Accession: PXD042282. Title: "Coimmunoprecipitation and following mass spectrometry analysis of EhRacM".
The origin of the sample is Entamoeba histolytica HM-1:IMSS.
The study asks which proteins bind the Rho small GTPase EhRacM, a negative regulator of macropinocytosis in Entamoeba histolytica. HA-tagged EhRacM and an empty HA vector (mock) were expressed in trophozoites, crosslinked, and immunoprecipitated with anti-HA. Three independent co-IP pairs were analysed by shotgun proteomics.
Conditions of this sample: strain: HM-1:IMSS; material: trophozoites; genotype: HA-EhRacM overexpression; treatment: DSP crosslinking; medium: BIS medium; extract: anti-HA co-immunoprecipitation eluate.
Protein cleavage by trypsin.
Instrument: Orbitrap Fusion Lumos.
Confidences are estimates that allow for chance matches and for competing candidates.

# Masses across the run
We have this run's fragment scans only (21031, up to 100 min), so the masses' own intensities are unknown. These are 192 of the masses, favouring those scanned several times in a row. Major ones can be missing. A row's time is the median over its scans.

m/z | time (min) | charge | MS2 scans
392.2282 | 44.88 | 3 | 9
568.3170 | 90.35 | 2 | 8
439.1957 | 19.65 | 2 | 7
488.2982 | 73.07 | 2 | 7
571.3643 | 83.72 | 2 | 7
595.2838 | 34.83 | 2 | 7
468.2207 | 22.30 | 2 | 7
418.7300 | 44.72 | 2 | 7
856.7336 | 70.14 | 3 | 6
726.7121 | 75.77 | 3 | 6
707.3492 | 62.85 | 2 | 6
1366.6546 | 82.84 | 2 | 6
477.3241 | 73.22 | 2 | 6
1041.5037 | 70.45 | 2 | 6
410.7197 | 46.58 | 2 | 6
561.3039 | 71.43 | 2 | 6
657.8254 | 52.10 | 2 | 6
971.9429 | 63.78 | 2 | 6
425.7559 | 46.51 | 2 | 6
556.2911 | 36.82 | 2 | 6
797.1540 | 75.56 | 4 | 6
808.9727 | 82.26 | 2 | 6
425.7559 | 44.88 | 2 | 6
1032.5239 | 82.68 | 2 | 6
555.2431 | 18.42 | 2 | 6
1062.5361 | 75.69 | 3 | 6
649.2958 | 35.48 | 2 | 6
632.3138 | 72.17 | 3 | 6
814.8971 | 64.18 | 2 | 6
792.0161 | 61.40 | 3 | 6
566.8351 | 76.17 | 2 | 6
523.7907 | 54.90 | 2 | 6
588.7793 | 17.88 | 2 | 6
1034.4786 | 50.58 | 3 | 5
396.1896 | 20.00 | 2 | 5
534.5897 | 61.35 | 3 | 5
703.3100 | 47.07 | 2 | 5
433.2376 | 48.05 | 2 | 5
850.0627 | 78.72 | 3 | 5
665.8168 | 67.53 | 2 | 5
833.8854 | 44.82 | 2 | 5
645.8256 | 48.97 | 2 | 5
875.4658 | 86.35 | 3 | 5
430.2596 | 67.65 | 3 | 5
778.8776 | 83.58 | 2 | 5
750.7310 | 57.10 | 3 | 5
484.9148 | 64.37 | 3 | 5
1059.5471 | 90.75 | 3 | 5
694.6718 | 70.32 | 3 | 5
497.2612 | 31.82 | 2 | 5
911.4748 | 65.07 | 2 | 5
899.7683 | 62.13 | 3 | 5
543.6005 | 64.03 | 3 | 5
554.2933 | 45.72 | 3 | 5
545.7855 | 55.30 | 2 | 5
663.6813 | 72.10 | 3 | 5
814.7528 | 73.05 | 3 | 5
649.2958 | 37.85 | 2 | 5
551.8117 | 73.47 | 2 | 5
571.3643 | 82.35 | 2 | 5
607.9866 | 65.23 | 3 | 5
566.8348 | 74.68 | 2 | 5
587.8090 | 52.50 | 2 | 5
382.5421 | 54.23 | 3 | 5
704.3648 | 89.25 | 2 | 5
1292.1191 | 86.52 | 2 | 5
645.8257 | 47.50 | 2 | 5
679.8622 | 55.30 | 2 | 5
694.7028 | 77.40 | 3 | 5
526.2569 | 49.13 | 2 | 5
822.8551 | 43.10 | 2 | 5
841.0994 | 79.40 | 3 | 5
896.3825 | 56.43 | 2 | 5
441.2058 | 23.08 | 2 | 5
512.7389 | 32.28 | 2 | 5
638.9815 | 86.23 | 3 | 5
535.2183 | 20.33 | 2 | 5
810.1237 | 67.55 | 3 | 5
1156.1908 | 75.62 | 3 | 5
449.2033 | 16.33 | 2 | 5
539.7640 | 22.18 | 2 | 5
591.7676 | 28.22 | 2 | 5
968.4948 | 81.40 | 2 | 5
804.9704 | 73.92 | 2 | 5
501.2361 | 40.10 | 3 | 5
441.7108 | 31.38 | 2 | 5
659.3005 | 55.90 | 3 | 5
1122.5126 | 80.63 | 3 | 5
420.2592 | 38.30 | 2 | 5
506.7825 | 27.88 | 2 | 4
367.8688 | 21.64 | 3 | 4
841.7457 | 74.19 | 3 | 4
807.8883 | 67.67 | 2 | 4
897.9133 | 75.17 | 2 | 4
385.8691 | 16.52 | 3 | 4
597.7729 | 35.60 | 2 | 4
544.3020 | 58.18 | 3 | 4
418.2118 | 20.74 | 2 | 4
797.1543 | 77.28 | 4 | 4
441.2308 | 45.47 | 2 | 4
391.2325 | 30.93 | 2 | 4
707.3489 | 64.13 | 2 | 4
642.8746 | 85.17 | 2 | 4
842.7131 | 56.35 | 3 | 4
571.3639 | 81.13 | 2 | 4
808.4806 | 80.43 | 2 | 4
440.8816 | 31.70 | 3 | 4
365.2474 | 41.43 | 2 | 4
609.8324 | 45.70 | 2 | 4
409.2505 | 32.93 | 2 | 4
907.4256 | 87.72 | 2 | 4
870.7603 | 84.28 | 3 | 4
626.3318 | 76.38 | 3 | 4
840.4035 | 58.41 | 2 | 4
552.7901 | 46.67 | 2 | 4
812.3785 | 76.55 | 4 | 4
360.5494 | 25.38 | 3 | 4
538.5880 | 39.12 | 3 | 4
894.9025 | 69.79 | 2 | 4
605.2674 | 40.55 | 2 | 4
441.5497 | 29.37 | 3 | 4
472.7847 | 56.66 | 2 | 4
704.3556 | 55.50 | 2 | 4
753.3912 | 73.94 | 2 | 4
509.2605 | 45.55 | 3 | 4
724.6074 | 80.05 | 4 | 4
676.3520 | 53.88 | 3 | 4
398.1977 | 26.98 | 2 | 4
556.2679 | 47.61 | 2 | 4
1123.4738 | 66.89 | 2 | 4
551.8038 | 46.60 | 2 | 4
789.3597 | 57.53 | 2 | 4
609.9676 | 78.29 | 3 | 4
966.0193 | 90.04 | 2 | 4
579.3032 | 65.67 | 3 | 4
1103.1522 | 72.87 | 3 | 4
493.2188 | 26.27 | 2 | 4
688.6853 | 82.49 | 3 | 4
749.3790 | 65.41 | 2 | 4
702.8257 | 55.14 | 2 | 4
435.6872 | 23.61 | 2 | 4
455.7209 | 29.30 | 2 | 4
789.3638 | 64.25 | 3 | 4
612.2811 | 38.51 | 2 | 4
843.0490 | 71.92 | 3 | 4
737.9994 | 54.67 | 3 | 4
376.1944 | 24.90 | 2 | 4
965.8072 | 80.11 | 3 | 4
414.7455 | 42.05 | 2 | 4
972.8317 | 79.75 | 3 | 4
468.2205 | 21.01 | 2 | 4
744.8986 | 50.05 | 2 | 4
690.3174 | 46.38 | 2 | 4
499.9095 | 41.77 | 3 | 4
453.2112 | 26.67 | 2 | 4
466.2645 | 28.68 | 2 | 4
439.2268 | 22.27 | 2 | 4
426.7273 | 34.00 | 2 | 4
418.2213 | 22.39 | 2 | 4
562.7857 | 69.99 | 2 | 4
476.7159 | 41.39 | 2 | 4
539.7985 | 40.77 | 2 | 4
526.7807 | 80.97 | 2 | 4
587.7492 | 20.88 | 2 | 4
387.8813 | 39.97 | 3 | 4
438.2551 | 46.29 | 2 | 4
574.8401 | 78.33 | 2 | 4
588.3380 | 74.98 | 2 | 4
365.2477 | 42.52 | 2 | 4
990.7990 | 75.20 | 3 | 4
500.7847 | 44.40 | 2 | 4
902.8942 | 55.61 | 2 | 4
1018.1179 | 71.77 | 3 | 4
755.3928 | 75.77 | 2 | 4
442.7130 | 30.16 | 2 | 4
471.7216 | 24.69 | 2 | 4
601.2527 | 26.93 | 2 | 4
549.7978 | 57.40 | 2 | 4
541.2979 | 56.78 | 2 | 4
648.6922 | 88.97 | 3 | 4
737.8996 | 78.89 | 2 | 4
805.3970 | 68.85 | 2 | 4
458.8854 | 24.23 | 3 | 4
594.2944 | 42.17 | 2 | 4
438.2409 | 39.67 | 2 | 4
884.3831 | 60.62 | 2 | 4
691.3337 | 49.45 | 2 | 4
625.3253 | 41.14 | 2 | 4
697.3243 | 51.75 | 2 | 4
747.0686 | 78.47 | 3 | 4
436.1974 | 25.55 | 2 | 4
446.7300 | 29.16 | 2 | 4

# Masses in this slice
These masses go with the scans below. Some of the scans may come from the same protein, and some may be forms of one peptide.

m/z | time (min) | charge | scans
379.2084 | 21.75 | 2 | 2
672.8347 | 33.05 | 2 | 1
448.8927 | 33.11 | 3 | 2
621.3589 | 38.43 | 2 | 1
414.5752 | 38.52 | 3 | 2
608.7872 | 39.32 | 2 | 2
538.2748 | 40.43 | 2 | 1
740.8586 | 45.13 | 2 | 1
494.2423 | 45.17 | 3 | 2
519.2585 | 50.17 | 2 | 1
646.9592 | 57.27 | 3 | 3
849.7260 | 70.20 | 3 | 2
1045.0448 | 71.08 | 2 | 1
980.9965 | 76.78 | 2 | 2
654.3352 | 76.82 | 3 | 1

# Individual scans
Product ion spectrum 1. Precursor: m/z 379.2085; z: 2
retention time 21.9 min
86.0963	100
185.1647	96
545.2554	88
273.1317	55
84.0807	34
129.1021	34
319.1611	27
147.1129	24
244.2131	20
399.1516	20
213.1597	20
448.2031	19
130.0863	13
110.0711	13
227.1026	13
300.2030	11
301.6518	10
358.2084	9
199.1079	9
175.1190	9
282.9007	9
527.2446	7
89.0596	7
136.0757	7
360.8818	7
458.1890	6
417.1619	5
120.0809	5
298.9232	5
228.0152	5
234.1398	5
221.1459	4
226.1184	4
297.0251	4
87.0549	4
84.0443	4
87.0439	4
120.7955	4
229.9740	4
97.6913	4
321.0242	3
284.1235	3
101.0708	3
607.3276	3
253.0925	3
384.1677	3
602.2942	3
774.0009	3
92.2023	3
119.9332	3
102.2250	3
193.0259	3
Fragment assignments: y1 +K (147.1129), y3 +GD (319.1611), y4 +E (448.2031), y5 +P (545.2554), y5++ (273.1317), b2 +LV (213.1597), y1-H2O (129.1021), y1-NH3 (130.0863), y5-H2O (527.2446), a2 (185.1647), PE-CO internal (199.1079), PE internal (227.1026), PEG internal (284.1235), PEGD internal (399.1516), immonium E-H2O (84.0443), immonium K-NH3 (84.0807), immonium L/I (86.0963)
Possible identities:
1. LVPEGDK (confidence 95%)

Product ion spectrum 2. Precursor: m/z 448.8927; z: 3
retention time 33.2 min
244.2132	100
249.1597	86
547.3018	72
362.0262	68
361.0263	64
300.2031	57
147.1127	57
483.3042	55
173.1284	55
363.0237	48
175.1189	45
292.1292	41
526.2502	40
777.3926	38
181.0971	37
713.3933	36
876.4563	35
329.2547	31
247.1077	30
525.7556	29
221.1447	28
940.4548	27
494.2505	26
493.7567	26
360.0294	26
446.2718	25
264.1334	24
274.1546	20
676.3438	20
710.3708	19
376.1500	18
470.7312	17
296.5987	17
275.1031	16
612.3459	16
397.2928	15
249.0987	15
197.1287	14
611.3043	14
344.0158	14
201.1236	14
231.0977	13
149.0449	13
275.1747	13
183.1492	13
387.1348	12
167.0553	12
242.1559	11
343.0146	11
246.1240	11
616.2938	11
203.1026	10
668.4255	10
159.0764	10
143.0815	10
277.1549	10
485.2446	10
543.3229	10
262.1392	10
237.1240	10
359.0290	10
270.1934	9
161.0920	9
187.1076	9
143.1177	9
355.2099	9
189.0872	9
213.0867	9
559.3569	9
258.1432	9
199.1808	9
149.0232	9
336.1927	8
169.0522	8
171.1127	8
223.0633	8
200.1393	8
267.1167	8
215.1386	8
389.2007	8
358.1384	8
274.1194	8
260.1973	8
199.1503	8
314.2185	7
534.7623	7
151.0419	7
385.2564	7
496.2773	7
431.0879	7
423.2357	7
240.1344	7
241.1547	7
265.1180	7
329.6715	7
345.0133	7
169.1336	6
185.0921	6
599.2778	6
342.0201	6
Fragment assignments: y1 +K (147.1127), y4 +PM(ox)R (547.3018), y4++ (274.1546), y5 +E (676.3438), y6 +T (777.3926), y6++ (389.2007), y7 +Y (940.4548), y7++ (470.7312), y8++ +Q (534.7623), y9++ +Y (616.2938), b2 +LY (277.1549), y4-CH4SO (483.3042), y4-CH4SO++ (242.1559), y5-CH4SO (612.3459), y5-H2O++ (329.6715), y6-CH4SO (713.3933), y7-CH4SO (876.4563), y8-H2O++ (525.7556), y8-NH3++ (526.2502), a2 (249.1597)
Possible identities:
1. LYQYTEPM(ox)RK (confidence 99%)

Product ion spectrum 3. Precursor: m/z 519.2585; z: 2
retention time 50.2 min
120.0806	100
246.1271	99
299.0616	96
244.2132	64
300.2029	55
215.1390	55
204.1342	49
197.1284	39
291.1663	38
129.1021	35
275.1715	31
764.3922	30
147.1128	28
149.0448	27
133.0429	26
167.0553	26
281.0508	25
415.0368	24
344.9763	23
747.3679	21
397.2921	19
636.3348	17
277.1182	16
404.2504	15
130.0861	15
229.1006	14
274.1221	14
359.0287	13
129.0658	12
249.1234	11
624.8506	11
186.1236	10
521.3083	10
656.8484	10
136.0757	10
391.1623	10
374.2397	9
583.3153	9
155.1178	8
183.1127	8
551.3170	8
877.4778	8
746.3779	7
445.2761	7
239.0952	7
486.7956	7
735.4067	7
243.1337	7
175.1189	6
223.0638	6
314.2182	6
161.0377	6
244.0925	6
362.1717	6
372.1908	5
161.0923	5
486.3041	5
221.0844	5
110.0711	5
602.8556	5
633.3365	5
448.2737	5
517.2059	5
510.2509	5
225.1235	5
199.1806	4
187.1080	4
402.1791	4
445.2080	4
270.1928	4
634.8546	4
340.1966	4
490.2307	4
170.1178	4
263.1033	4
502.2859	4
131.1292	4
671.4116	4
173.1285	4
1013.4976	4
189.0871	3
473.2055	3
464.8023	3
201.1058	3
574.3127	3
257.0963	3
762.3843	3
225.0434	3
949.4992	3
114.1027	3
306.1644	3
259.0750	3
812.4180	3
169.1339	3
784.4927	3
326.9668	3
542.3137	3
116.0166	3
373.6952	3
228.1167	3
Fragment assignments: y1 +K (147.1128), y2 +G (204.1342), y3 +A (275.1715), y4 +V (374.2397), y5 +F (521.3083), y6 +D (636.3348), y7 +Q (764.3922), y8 +L (877.4778), b2 +C(cam)L (274.1221), b3 +Q (402.1791), b4 +D (517.2059), y1-H2O (129.1021), y1-NH3 (130.0861), y2-H2O (186.1236), y2-NH3 (187.1080), y7-H2O (746.3779), y7-NH3 (747.3679), y7-H2O++ (373.6952), a1 (133.0429), a2 (246.1271), precursor-H2O++ (510.2509), DFV internal (362.1717), QDF internal (391.1623), QDFV internal (490.2307), immonium F (120.0806)
Possible identities:
1. C(cam)LQDFVAGK (confidence 99%)

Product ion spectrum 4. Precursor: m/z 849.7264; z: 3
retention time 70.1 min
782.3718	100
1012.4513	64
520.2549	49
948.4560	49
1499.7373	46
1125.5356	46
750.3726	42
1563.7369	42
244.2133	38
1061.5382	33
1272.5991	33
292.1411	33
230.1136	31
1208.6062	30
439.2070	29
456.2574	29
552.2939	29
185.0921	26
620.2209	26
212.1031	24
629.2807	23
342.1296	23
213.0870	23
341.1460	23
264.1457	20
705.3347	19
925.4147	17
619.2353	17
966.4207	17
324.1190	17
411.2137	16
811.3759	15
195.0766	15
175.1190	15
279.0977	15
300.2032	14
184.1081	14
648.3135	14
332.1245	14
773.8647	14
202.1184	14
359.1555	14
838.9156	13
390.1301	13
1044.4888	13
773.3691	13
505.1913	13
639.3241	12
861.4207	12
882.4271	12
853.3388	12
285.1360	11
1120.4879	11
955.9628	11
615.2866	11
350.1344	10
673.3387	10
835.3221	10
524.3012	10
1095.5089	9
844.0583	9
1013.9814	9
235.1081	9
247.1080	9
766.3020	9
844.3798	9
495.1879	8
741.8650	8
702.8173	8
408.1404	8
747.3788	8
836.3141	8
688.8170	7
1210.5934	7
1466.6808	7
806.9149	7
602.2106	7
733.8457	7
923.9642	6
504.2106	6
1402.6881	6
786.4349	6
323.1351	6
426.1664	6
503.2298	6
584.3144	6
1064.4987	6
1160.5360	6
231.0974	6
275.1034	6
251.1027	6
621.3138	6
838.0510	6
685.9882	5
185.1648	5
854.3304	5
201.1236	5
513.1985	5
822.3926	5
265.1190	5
Fragment assignments: y1 +R (175.1190), y3++ +M(ox)T (212.1031), y4 +P (520.2549), y5 +Q (648.3135), y6 +Y (811.3759), y7 +N (925.4147), y8 +S (1012.4513), y9 +I (1125.5356), y10 +F (1272.5991), y11++ +H (705.3347), y12 +G (1466.6808), y12++ (733.8457), y13 +P (1563.7369), y13++ (782.3718), y14++ +I (838.9156), y15++ +S (882.4271), y16++ +F (955.9628), b2 +QT (230.1136), b3 +E (359.1555), y4-CH4SO (456.2574), y4-NH3 (503.2298), y5-CH4SO (584.3144), y6-CH4SO (747.3788), y7-CH4SO (861.4207), y8-CH4SO (948.4560), y9-CH4SO (1061.5382), y10-CH4SO (1208.6062), y11-CH4SO++ (673.3387), y12-CH4SO (1402.6881), y13-CH4SO (1499.7373), y13-CH4SO++ (750.3726), y13-H2O++ (773.3691), y13-NH3++ (773.8647), y14-CH4SO++ (806.9149), y16-CH4SO++ (923.9642), b2-NH3 (213.0870), b3-H2O (341.1460), b3-NH3 (342.1296), b4-H2O (504.2106), b4-NH3 (505.1913), b5-H2O (619.2353), b5-NH3 (620.2209), b6-H2O (766.3020), b7-H2O (853.3388), b8-H2O (966.4207), b10-H2O (1120.4879), b11-H2O++ (629.2807), b12-H2O++ (702.8173), a2 (202.1184), SI internal (201.1236), TE internal (231.0974), FS internal (235.1081), YD-CO internal (251.1027), YD internal (279.0977), HF internal (285.1360), PGH internal (292.1411), DFS-H2O internal (332.1245), DFS internal (350.1344), EYD-H2O internal (390.1301), EYD internal (408.1404), YDF internal (426.1664), PGHF internal (439.2070), YDFS internal (513.1985), PGHFI internal (552.2939), PGHFIS internal (639.3241)
Possible identities:
1. QTEYDFSIPGHFISNYQPM(ox)TR (confidence 99%)

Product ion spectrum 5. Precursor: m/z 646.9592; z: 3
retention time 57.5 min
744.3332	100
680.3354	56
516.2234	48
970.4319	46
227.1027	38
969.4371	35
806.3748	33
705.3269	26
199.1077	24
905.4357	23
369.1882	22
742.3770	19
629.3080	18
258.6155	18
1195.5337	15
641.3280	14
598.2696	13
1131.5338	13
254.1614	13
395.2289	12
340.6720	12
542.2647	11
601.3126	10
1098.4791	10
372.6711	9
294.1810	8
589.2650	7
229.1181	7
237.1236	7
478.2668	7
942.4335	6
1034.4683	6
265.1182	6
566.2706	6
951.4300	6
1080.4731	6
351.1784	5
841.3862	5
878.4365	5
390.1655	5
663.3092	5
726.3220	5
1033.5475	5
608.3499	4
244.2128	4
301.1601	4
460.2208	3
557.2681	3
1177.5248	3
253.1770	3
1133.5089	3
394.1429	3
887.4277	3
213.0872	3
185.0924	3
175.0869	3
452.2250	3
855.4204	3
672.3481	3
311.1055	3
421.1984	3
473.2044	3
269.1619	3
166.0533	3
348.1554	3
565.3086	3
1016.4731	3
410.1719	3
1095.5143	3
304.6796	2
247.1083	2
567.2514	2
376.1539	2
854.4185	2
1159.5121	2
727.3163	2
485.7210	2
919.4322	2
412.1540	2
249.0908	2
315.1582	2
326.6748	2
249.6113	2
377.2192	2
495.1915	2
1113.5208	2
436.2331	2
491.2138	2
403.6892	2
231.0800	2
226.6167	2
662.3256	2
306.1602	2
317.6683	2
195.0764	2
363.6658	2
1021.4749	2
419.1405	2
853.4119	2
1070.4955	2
Fragment assignments: y2 +FK (294.1810), y3 +T (395.2289), y4 +M(ox) (542.2647), y5 +Y (705.3269), y6 +T (806.3748), y6++ (403.6892), y7 +Y (969.4371), y8 +E (1098.4791), y9 +P (1195.5337), y9++ (598.2696), b2 +RP (254.1614), b3 +D (369.1882), b4 +M(ox) (516.2234), b4++ (258.6155), b5 +L (629.3080), b5++ (315.1582), b6 +D (744.3332), b6++ (372.6711), b7 +P (841.3862), b7++ (421.1984), b8 +E (970.4319), b8++ (485.7210), b9++ +Y (567.2514), y3-H2O (377.2192), y4-CH4SO (478.2668), y5-CH4SO (641.3280), y6-CH4SO (742.3770), y7-CH4SO (905.4357), y7-H2O (951.4300), y8-H2O (1080.4731), y9-CH4SO (1131.5338), y9-H2O (1177.5248), y9-CH4SO++ (566.2706), y9-H2O++ (589.2650), b3-H2O (351.1784), b4-CH4SO (452.2250), b4-H2O++ (249.6113), b5-CH4SO (565.3086), b6-CH4SO (680.3354), b6-H2O (726.3220), b6-H2O++ (363.6658), a5 (601.3126), a8 (942.4335), PD-CO internal (185.0924), PE-CO internal (199.1077), PD internal (213.0872), PE internal (227.1027), LD internal (229.1181), M(ox)T-H2O internal (231.0800), YT-CO internal (237.1236), YT-H2O internal (247.1083), M(ox)T internal (249.0908), YT internal (265.1182), YM(ox) internal (311.1055), DM(ox)L internal (376.1539), PEY internal (390.1655), TYM(ox)-H2O internal (394.1429), TYM(ox) internal (412.1540), PDM(ox)L internal (473.2044), PEYT internal (491.2138)
Possible identities:
1. RPDM(ox)LDPEYTYM(ox)TFK (confidence 99%)

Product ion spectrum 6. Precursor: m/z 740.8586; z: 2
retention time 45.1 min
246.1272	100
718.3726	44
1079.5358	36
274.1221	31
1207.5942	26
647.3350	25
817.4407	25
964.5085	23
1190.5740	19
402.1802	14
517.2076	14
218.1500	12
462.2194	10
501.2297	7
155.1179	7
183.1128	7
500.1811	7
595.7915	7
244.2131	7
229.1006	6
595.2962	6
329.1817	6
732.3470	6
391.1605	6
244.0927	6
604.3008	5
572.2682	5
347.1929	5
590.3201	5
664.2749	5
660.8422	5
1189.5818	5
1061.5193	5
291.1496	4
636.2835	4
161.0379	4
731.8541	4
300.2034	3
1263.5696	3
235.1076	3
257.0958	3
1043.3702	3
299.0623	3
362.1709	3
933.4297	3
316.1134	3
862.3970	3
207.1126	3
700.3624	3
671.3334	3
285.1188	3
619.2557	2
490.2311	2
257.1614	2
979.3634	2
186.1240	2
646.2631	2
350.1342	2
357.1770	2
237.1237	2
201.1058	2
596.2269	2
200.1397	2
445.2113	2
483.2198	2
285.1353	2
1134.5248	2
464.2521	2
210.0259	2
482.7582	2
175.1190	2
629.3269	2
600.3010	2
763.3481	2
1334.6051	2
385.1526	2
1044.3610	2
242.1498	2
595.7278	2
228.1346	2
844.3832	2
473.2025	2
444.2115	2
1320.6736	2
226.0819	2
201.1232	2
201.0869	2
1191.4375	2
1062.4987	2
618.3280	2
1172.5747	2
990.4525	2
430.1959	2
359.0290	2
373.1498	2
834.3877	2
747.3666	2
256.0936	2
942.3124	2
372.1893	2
Compared with scan 3, the neutral mass is about 443.20 Da heavier. Shared peaks include that scan's b2, b3 and b4. Shifted by that mass: that scan's y1 to 590.3201 (y5 here), y2 to 647.3350 (y6 here), y3 to 718.3726 (y7 here), y4 to 817.4407 (y8 here), y5 to 964.5085 (y9 here).
Fragment assignments: y2 +AK (218.1500), y3 +E (347.1929), y4 +D (462.2194), y5 +K (590.3201), y6 +G (647.3350), y7 +A (718.3726), y8 +V (817.4407), y9 +F (964.5085), y9++ (482.7582), y10 +D (1079.5358), y11 +Q (1207.5942), y11++ (604.3008), y12 +L (1320.6736), y12++ (660.8422), b2 +C(cam)L (274.1221), b3 +Q (402.1802), b4 +D (517.2076), b5 +F (664.2749), b6 +V (763.3481), b7 +A (834.3877), b10 +GKD (1134.5248), b11 +E (1263.5696), b12 +A (1334.6051), y2-H2O (200.1397), y2-NH3 (201.1232), y3-H2O (329.1817), y4-H2O (444.2115), y6-H2O (629.3269), y7-H2O (700.3624), y10-H2O (1061.5193), y11-H2O (1189.5818), y11-NH3 (1190.5740), y11-H2O++ (595.2962), y11-NH3++ (595.7915), b3-NH3 (385.1526), b4-NH3 (500.1811), b5-H2O (646.2631), a2 (246.1272), a5 (636.2835), precursor-H2O++ (731.8541), precursor-NH3++ (732.3470), GK internal (186.1240), EA internal (201.0869), VAG internal (228.1346), LQ internal (242.1498), QD internal (244.0927), AGK internal (257.1614), DEA internal (316.1134), LQD internal (357.1770), DFV internal (362.1709), AGKD internal (372.1893), QDF internal (391.1605), GKDE internal (430.1959), QDFV internal (490.2311)
Possible identities:
1. C(cam)LQDFVAGKDEAK (confidence 99%)

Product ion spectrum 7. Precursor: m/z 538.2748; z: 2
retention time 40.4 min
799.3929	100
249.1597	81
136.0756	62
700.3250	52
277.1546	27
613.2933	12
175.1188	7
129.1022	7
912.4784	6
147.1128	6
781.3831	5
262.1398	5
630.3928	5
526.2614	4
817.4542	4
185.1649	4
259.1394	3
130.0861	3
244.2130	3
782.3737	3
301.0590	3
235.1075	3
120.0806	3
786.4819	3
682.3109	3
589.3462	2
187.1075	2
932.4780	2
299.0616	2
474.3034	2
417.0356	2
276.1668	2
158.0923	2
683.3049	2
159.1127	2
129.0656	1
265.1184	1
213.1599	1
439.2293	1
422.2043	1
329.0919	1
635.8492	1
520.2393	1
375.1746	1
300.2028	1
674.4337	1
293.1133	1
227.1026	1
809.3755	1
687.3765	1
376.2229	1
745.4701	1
Fragment assignments: y1 +R (175.1188), y2 +T (276.1668), y3 +Y (439.2293), y4 +S (526.2614), y5 +S (613.2933), y6 +S (700.3250), y7 +V (799.3929), y8 +I (912.4784), b2 +YI (277.1546), b3 +V (376.2229), y1-NH3 (158.0923), y3-NH3 (422.2043), y6-H2O (682.3109), y6-NH3 (683.3049), y7-H2O (781.3831), b7-H2O (782.3737), a2 (249.1597), VS-CO internal (159.1127), IV-CO internal (185.1649), VS internal (187.1075), IV internal (213.1599), YT internal (265.1184), immonium Y (136.0756)
Possible identities:
1. YIVSSSYTR (confidence 99%)

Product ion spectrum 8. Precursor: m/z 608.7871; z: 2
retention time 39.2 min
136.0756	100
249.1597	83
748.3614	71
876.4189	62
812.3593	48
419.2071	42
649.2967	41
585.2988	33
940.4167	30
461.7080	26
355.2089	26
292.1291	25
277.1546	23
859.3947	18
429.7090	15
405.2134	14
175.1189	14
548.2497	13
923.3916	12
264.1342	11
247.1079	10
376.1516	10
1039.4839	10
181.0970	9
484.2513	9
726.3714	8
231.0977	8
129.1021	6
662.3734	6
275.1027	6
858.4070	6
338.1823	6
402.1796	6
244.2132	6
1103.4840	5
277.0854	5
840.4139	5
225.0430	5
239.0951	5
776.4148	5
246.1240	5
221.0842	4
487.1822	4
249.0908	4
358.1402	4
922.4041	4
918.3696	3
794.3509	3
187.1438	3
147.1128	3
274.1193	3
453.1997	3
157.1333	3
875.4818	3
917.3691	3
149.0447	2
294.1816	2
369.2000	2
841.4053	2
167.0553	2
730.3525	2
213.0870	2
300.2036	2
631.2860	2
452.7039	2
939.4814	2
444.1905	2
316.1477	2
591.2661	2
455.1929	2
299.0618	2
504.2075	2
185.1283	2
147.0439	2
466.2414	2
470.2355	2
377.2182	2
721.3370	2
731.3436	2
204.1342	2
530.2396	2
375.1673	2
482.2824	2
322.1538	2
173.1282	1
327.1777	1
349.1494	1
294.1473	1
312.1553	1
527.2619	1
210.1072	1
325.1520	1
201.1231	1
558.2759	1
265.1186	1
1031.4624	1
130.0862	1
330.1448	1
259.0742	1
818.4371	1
Against scan 2, this peptide measures about 128.10 Da lighter. The peaks in common include that scan's b2. Moved by the same mass, divided by the ion's charge: that scan's y4 to 419.2071 (y3 here), y5 to 548.2497 (y4 here), y6 to 649.2967 (y5 here), y6++ to 325.1520 (y5++ here), y7 to 812.3593 (y6 here).
Fragment assignments: y1 +R (175.1189), y2 +M(ox) (322.1538), y3 +P (419.2071), y4 +E (548.2497), y5 +T (649.2967), y5++ (325.1520), y6 +Y (812.3593), y7 +Q (940.4167), y8 +Y (1103.4840), b2 +LY (277.1546), b3 +Q (405.2134), y3-CH4SO (355.2089), y3-NH3 (402.1796), y4-CH4SO (484.2513), y4-H2O (530.2396), y5-CH4SO (585.2988), y5-H2O (631.2860), y5-H2O++ (316.1477), y6-CH4SO (748.3614), y6-H2O (794.3509), y7-CH4SO (876.4189), y7-H2O (922.4041), y7-NH3 (923.3916), y7-H2O++ (461.7080), y8-CH4SO (1039.4839), a2 (249.1597), a3 (377.2182), TE-H2O internal (213.0870), TE internal (231.0977), YT-H2O internal (247.1079), YQ-CO internal (264.1342), YT internal (265.1186), YQ internal (292.1291), YQY internal (455.1929), immonium Y (136.0756)
Possible identities:
1. LYQYTEPM(ox)R (confidence 99%)

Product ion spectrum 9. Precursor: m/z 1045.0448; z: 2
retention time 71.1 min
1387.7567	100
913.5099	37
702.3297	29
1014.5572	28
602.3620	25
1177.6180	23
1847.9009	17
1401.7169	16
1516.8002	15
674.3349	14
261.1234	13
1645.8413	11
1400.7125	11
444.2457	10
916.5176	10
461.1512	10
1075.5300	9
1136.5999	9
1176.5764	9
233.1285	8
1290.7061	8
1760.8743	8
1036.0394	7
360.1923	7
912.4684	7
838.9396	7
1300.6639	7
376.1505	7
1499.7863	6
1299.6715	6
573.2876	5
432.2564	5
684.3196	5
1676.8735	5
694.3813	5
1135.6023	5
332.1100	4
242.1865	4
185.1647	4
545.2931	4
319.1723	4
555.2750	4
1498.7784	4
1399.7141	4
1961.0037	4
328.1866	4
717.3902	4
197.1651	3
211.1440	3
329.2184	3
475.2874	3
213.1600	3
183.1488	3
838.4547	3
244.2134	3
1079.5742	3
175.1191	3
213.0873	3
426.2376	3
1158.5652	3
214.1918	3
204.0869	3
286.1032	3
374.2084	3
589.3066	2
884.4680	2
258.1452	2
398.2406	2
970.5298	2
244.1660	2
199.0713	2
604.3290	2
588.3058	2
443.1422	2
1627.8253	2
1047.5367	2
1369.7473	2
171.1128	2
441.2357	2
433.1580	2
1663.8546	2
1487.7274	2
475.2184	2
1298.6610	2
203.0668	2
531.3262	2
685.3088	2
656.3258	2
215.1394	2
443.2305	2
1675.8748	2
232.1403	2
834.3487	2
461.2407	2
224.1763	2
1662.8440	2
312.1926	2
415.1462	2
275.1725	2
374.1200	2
Fragment assignments: y1 +R (175.1191), y2 +G (232.1403), y3 +S (319.1723), y4 +L (432.2564), y5 +V (531.3262), y6 +A (602.3620), y7 +D (717.3902), y9 +PV (913.5099), y10 +T (1014.5572), y11 +Y (1177.6180), y12 +L (1290.7061), y13 +P (1387.7567), y13++ (694.3813), y14 +E (1516.8002), y15 +E (1645.8413), y16 +D (1760.8743), y17 +S (1847.9009), b2 +KI (242.1865), b3 +S (329.2184), b4 +D (444.2457), b5 +E (573.2876), b6 +E (702.3297), b8 +PL (912.4684), b9 +Y (1075.5300), b10 +T (1176.5764), b13 +PVD (1487.7274), y13-H2O (1369.7473), y14-H2O (1498.7784), y14-NH3 (1499.7863), y15-H2O (1627.8253), b2-H2O (224.1763), b3-NH3 (312.1926), b4-H2O (426.2376), b5-H2O (555.2750), b6-H2O (684.3196), b6-NH3 (685.3088), b10-H2O (1158.5652), a2 (214.1918), a5 (545.2931), a6 (674.3349), a8 (884.4680), a9 (1047.5367), precursor-H2O++ (1036.0394), AV internal (171.1128), PL-CO internal (183.1488), SD internal (203.0668), PL internal (211.1440), LSG internal (258.1452), SDE internal (332.1100), DEE internal (374.1200), PLY internal (374.2084), SDEE internal (461.1512), YTPV internal (461.2407)
Possible identities:
1. KISDEEPLYTPVDAVLSGR (confidence 99%)
Likely also present: LVDPYVTYGYPTLETVQK (2+, m/z 1043.54): b2 (213.1600), y2 (275.1725), b3 (328.1866), y4 (475.2874), b5 (588.3058), y5 (604.3290), y10 (1135.6023), y11 (1298.6610), y12 (1399.7141)

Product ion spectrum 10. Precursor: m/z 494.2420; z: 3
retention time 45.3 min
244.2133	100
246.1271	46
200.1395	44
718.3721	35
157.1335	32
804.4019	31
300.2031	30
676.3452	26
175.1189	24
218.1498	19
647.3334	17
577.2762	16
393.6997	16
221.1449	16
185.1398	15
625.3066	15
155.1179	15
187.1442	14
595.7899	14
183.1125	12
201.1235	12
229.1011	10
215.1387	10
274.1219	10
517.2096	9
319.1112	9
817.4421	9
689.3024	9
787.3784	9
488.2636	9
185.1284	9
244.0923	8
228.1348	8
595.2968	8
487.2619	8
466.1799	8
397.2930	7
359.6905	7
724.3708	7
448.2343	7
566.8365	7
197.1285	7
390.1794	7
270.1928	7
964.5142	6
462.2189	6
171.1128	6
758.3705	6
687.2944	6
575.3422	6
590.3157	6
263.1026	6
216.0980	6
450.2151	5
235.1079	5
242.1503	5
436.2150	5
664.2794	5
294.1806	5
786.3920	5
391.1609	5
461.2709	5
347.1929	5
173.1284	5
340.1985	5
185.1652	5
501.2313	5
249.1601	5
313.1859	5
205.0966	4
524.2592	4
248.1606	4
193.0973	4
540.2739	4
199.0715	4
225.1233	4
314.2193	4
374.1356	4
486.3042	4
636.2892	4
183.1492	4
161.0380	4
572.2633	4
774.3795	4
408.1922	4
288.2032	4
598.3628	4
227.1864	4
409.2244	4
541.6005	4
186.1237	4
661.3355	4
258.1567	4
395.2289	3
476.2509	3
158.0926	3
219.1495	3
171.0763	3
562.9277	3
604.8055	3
The same neutral mass as scan 6, at another charge and at about the same time. Shared peaks include that scan's y2, y3, y4, y5, y6, y7, y8 and y9.
Fragment assignments: y2 +AK (218.1498), y3 +E (347.1929), y4 +D (462.2189), y5 +K (590.3157), y6 +G (647.3334), y7 +A (718.3721), y7++ (359.6905), y8 +V (817.4421), y8++ (409.2244), y9 +F (964.5142), y10++ +D (540.2739), b2 +C(cam)L (274.1219), b4 +QD (517.2096), b5 +F (664.2794), y2-H2O (200.1395), y2-NH3 (201.1235), y11-H2O++ (595.2968), y11-NH3++ (595.7899), a2 (246.1271), VAG internal (228.1348), QDF internal (391.1609)
Possible identities:
1. C(cam)LQDFVAGKDEAK (confidence 99%)
Likely also present: AIQVEC(cam)LR (2+, m/z 494.77): y1 (175.1189), b2 (185.1284), y2 (288.2032), b3 (313.1859), y3 (448.2343), y4 (577.2762), y5 (676.3452), y6 (804.4019)

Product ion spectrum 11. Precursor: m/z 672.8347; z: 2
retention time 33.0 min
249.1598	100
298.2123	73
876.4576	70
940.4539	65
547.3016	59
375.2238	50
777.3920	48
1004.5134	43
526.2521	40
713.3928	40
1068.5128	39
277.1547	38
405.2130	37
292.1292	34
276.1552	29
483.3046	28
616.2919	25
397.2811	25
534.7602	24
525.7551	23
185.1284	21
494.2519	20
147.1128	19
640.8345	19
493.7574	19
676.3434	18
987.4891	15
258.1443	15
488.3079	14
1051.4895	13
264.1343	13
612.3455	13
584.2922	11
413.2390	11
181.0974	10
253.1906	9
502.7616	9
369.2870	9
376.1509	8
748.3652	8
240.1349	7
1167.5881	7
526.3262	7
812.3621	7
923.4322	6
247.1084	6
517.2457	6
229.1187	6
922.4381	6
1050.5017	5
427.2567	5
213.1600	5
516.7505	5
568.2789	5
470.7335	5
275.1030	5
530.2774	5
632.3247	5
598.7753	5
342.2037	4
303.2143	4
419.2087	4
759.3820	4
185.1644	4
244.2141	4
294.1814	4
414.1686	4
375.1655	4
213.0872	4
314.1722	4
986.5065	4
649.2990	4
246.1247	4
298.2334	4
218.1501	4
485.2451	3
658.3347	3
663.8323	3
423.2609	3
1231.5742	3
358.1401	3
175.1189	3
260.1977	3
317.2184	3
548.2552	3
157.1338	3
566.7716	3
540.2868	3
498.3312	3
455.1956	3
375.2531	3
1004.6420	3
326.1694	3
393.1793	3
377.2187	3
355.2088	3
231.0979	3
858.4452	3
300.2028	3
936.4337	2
The same neutral mass as scan 2, at another charge and at about the same time. Shared peaks include scan 2's y1, y4, y5, y6, y7, y7++, y8++ and y9++.
Fragment assignments: y1 +K (147.1128), y2 +R (303.2143), y4 +PM(ox) (547.3016), y5 +E (676.3434), y6 +T (777.3920), y7 +Y (940.4539), y7++ (470.7335), y8 +Q (1068.5128), y8++ (534.7602), y9 +Y (1231.5742), y9++ (616.2919), b2 +LY (277.1547), b3 +Q (405.2130), b4 +Y (568.2789), y4-CH4SO (483.3046), y4-NH3 (530.2774), y5-CH4SO (612.3455), y5-H2O (658.3347), y6-CH4SO (713.3928), y6-H2O (759.3820), y7-CH4SO (876.4576), y7-H2O (922.4381), y7-NH3 (923.4322), y8-CH4SO (1004.5134), y8-H2O (1050.5017), y8-NH3 (1051.4895), y8-CH4SO++ (502.7616), y8-H2O++ (525.7551), y8-NH3++ (526.2521), y9-CH4SO++ (584.2922), a2 (249.1598), a3 (377.2187), precursor-CH4SO++ (640.8345), precursor-H2O++ (663.8323), TE-H2O internal (213.0872), TE internal (231.0979), YQ-CO internal (264.1343), YQ internal (292.1292), QYT-H2O internal (375.1655), QYT internal (393.1793), YQY internal (455.1956)
Possible identities:
1. LYQYTEPM(ox)RK (confidence 99%)

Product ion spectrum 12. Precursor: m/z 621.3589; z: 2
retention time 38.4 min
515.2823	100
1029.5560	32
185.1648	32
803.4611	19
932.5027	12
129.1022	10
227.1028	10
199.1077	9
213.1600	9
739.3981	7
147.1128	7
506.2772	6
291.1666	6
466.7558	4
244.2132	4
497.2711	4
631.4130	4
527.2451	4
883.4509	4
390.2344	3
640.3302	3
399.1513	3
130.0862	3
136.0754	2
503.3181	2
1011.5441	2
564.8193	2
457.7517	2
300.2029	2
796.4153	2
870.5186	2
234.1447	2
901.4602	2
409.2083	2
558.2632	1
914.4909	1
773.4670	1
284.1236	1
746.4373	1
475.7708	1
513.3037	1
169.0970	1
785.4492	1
Compared with scan 1, the neutral mass is about 484.30 Da heavier. Recurring here: scan 1's b2 and y1. Moved by the same mass, divided by the ion's charge: scan 1's y3 to 803.4611 (y8 here), y4 to 932.5027 (y9 here), y5 to 1029.5560 (y10 here), y5++ to 515.2823 (y10++ here).
Fragment assignments: y1 +K (147.1128), y2 +S (234.1447), y3 +G (291.1666), y4 +V (390.2344), y5 +L (503.3181), y6 +K (631.4130), y7 +D (746.4373), y8 +G (803.4611), y9 +E (932.5027), y9++ (466.7558), y10 +P (1029.5560), y10++ (515.2823), y11++ +V (564.8193), b2 +LV (213.1600), b7 (739.3981), y1-H2O (129.1022), y1-NH3 (130.0862), y8-H2O (785.4492), y9-H2O (914.4909), y9-H2O++ (457.7517), y10-H2O (1011.5441), y10-H2O++ (506.2772), a2 (185.1648), PE-CO internal (199.1077), PE internal (227.1028), PEG internal (284.1236), PEGD internal (399.1513), PEGDK internal (527.2451), PEGDKL internal (640.3302)
Possible identities:
1. LVPEGDKLVGSK (confidence 99%)

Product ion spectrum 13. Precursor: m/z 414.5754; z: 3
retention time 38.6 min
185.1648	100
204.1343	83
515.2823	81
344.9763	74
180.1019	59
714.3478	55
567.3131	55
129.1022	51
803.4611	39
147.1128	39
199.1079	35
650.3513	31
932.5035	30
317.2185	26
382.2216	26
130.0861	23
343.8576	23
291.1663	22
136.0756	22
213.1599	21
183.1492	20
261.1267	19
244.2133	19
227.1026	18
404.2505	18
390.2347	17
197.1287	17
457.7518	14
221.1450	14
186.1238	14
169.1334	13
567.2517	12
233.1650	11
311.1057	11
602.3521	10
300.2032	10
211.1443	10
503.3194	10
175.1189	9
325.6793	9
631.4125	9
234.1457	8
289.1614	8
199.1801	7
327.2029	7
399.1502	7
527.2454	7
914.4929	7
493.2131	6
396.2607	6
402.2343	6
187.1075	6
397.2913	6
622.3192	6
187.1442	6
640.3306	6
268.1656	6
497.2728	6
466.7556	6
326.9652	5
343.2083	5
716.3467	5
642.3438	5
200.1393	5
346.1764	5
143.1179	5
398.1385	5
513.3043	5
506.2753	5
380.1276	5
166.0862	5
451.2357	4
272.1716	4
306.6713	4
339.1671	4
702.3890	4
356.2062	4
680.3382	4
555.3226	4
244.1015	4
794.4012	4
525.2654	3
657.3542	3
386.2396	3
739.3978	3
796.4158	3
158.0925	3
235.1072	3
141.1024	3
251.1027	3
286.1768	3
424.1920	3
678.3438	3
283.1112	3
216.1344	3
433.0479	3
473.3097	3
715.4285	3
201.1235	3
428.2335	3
Same neutral mass as scan 12, in a different charge state and at about the same time. Shared peaks include that scan's y3, y4, y5, y6, y8, y9, y9++ and y10++.
Fragment assignments: y1 +K (147.1128), y2 +S (234.1457), y3 +G (291.1663), y4 +V (390.2347), y5 +L (503.3194), y6 +K (631.4125), y8 +GD (803.4611), y8++ (402.2343), y9 +E (932.5035), y9++ (466.7556), y10++ +P (515.2823), y10+++ (343.8576), b2 +LV (213.1599), b7 (739.3978), y1-H2O (129.1022), y1-NH3 (130.0861), y2-H2O (216.1344), y4-NH3++ (187.1075), y9-H2O (914.4929), y9-H2O++ (457.7518), y10-H2O++ (506.2753), a2 (185.1648), PEGD internal (399.1502), PEGDK internal (527.2454), PEGDKL internal (640.3306)
Possible identities:
1. LVPEGDKLVGSK (confidence 99%)
Likely also present: IM(ox)YSIGK (2+, m/z 414.22): y2 (204.1343), b2 (261.1267), y3 (317.2185), y4 (404.2505), b3 (424.1920), y5 (567.3131), y6 (714.3478)

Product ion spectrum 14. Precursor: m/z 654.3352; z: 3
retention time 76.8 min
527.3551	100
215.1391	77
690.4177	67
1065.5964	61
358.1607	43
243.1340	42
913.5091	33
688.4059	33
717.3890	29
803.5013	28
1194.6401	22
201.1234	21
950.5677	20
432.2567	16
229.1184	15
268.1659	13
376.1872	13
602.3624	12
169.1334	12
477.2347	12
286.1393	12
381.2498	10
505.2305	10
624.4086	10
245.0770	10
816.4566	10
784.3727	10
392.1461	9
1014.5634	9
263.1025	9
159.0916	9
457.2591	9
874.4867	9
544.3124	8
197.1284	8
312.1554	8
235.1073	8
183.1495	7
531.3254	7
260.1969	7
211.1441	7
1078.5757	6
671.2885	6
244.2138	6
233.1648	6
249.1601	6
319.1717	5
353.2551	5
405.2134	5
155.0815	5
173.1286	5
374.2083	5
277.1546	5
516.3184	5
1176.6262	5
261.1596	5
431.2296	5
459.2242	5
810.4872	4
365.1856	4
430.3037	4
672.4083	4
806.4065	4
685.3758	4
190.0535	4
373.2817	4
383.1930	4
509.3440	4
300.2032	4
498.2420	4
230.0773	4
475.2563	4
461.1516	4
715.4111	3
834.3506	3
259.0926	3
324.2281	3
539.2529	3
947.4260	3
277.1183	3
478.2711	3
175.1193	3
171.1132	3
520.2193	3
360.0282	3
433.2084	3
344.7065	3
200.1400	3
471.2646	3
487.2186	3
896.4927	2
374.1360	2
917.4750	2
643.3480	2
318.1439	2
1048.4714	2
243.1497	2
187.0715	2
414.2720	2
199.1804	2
Against scan 9, this peptide measures about 128.09 Da lighter. The peaks in common include that scan's y1, y3, y4, y5, y6, y7, y9 and y10. Shifted by that mass: that scan's b3 to 201.1234 (b2 here), b8 to 784.3727 (b7 here).
Fragment assignments: y1 +R (175.1193), y3 +SG (319.1717), y4 +L (432.2567), y5 +V (531.3254), y6 +A (602.3624), y7 +D (717.3890), y8 +V (816.4566), y9 +P (913.5091), y9++ (457.2591), y10 +T (1014.5634), b2 +IS (201.1234), b6 (671.2885), b7 +L (784.3727), y13-H2O++ (685.3758), a2 (173.1286)
Possible identities:
1. ISDEEPLYTPVDAVLSGR (confidence 99%)
Likely also present: IEDFIYPGLLK (2+, m/z 654.37): b2 (243.1340), y2 (260.1969), b3 (358.1607), y3 (373.2817), y4 (430.3037), b4 (505.2305), y5 (527.3551), y6 (690.4177), y7 (803.5013), y8 (950.5677), y9 (1065.5964), y10 (1194.6401)

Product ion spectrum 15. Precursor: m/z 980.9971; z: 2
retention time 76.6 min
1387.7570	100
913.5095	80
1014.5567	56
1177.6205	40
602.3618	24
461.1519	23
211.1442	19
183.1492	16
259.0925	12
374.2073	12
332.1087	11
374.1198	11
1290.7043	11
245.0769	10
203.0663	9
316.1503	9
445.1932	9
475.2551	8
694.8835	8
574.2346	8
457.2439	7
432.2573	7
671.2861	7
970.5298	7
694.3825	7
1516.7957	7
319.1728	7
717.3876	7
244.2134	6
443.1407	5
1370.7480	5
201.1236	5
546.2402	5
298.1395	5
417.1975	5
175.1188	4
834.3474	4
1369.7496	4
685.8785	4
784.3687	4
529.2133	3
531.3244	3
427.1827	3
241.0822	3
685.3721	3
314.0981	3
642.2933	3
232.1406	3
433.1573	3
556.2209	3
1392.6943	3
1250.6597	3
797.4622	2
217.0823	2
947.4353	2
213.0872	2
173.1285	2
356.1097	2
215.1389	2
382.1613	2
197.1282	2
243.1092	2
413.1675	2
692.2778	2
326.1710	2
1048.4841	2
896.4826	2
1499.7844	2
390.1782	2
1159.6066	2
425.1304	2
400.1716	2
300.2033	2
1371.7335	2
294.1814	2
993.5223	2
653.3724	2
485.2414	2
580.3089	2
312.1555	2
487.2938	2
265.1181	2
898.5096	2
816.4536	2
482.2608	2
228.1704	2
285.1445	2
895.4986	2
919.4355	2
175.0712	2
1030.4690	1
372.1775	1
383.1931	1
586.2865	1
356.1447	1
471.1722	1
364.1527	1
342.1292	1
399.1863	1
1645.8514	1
The same neutral mass as scan 14, at another charge and at about the same time. Shared peaks include scan 14's y3, y4, y5, y6, y7, y8, y9 and y10.
Fragment assignments: y1 +R (175.1188), y2 +G (232.1406), y3 +S (319.1728), y4 +L (432.2573), y5 +V (531.3244), y6 +A (602.3618), y7 +D (717.3876), y8 +V (816.4536), y9 +P (913.5095), y10 +T (1014.5567), y11 +Y (1177.6205), y12 +L (1290.7043), y13 +P (1387.7570), y13++ (694.3825), y14 +E (1516.7957), y15 +E (1645.8514), b2 +IS (201.1236), b3 +D (316.1503), b4 +E (445.1932), b5 +E (574.2346), b6 +P (671.2861), b7 +L (784.3687), b8 +Y (947.4353), b9 +T (1048.4841), y9-H2O (895.4986), y9-NH3 (896.4826), y11-H2O (1159.6066), y11-H2O++ (580.3089), y13-H2O (1369.7496), y13-H2O++ (685.3721), y14-NH3 (1499.7844), b3-H2O (298.1395), b4-H2O (427.1827), b5-H2O (556.2209), b9-H2O (1030.4690), a2 (173.1285), a4 (417.1975), a5 (546.2402), a8 (919.4355), SD-CO internal (175.0712), PL-CO internal (183.1492), PV internal (197.1282), SD internal (203.0663), PL internal (211.1442), DE-CO internal (217.0823), EE-H2O internal (241.0822), DE internal (245.0769), EE internal (259.0925), YT internal (265.1181), PVD internal (312.1555), SDE-H2O internal (314.0981), SDE internal (332.1087), DEE-H2O internal (356.1097), EEP internal (356.1447), DEE internal (374.1198), PLY internal (374.2073), PVDA internal (383.1931), SDEE internal (461.1519), DEEP internal (471.1722), PLYT internal (475.2551), PVDAV internal (482.2608), y13-H2O++ isotope (685.8785), y13++ isotope (694.8835), y13-H2O isotope (1370.7480)
Possible identities:
1. ISDEEPLYTPVDAVLSGR (confidence 99%)

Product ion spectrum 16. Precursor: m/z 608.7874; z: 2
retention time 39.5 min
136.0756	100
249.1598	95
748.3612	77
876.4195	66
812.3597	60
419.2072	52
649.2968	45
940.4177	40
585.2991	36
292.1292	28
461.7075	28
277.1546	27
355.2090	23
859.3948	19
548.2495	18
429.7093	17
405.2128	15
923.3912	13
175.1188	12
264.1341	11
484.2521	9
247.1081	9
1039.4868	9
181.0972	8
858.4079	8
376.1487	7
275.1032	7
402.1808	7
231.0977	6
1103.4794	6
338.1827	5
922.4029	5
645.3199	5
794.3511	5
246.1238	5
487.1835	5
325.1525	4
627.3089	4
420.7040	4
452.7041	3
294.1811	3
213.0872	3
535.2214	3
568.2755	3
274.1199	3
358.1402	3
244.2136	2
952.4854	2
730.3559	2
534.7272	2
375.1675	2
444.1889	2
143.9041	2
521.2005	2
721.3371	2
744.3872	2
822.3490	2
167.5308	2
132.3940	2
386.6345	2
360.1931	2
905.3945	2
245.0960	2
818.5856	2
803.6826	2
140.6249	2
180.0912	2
Same precursor as scan 8 and at about the same time. Shared peaks include that scan's y1, y3, y4, y5, y5++, y6, y7 and y8.
Fragment assignments: y1 +R (175.1188), y3 +PM(ox) (419.2072), y4 +E (548.2495), y5 +T (649.2968), y5++ (325.1525), y6 +Y (812.3597), y7 +Q (940.4177), y8 +Y (1103.4794), b2 +LY (277.1546), b3 +Q (405.2128), b4 +Y (568.2755), y3-CH4SO (355.2090), y3-NH3 (402.1808), y4-CH4SO (484.2521), y5-CH4SO (585.2991), y6-CH4SO (748.3612), y6-H2O (794.3511), y7-CH4SO (876.4195), y7-H2O (922.4029), y7-NH3 (923.3912), y7-H2O++ (461.7075), y8-CH4SO (1039.4868), a2 (249.1598), TE-H2O internal (213.0872), TE internal (231.0977), PM(ox) internal (245.0960), YQ-CO internal (264.1341), YQ internal (292.1292), immonium Y (136.0756)
Possible identities:
1. LYQYTEPM(ox)R (confidence 99%)

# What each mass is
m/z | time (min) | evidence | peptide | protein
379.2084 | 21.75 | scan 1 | LVPEGDK | PEPCK2 (or a close relative)
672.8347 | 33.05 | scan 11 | LYQYTEPM(ox)RK | PEPCK2 (or a close relative)
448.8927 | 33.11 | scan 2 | LYQYTEPM(ox)RK | PEPCK2 (or a close relative)
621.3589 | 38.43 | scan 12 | LVPEGDKLVGSK | PEPCK2 (or a close relative)
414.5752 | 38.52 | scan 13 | LVPEGDKLVGSK | PEPCK2 (or a close relative)
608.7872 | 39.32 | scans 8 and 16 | LYQYTEPM(ox)R | PEPCK2 (or a close relative)
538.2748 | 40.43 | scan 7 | YIVSSSYTR | PEPCK2 (or a close relative)
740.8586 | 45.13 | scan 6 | C(cam)LQDFVAGKDEAK | PEPCK2 (or a close relative)
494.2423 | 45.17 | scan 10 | C(cam)LQDFVAGKDEAK | PEPCK2 (or a close relative)
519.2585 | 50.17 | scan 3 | C(cam)LQDFVAGK | PEPCK2 (or a close relative)
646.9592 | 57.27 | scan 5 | RPDM(ox)LDPEYTYM(ox)TFK | PEPCK2 (or a close relative)
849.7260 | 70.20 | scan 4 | QTEYDFSIPGHFISNYQPM(ox)TR | PEPCK2 (or a close relative)
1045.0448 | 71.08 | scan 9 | KISDEEPLYTPVDAVLSGR | PEPCK2 (or a close relative)
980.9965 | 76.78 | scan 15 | ISDEEPLYTPVDAVLSGR | PEPCK2 (or a close relative)
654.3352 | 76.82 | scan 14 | ISDEEPLYTPVDAVLSGR | PEPCK2 (or a close relative)

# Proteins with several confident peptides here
- Scans 1, 2, 3, 4, 5, 6, 7, 8, 9, 10, 11, 12, 13, 14, 15 and 16: 11 peptides of PPi-type phosphoenolpyruvate carboxykinase 2 (PEPCK2, C4M1E4). These scans cover residues 702-722, 735-778, 786-800 and 807-825 of its 1153 residues. Each could also come from a close relative.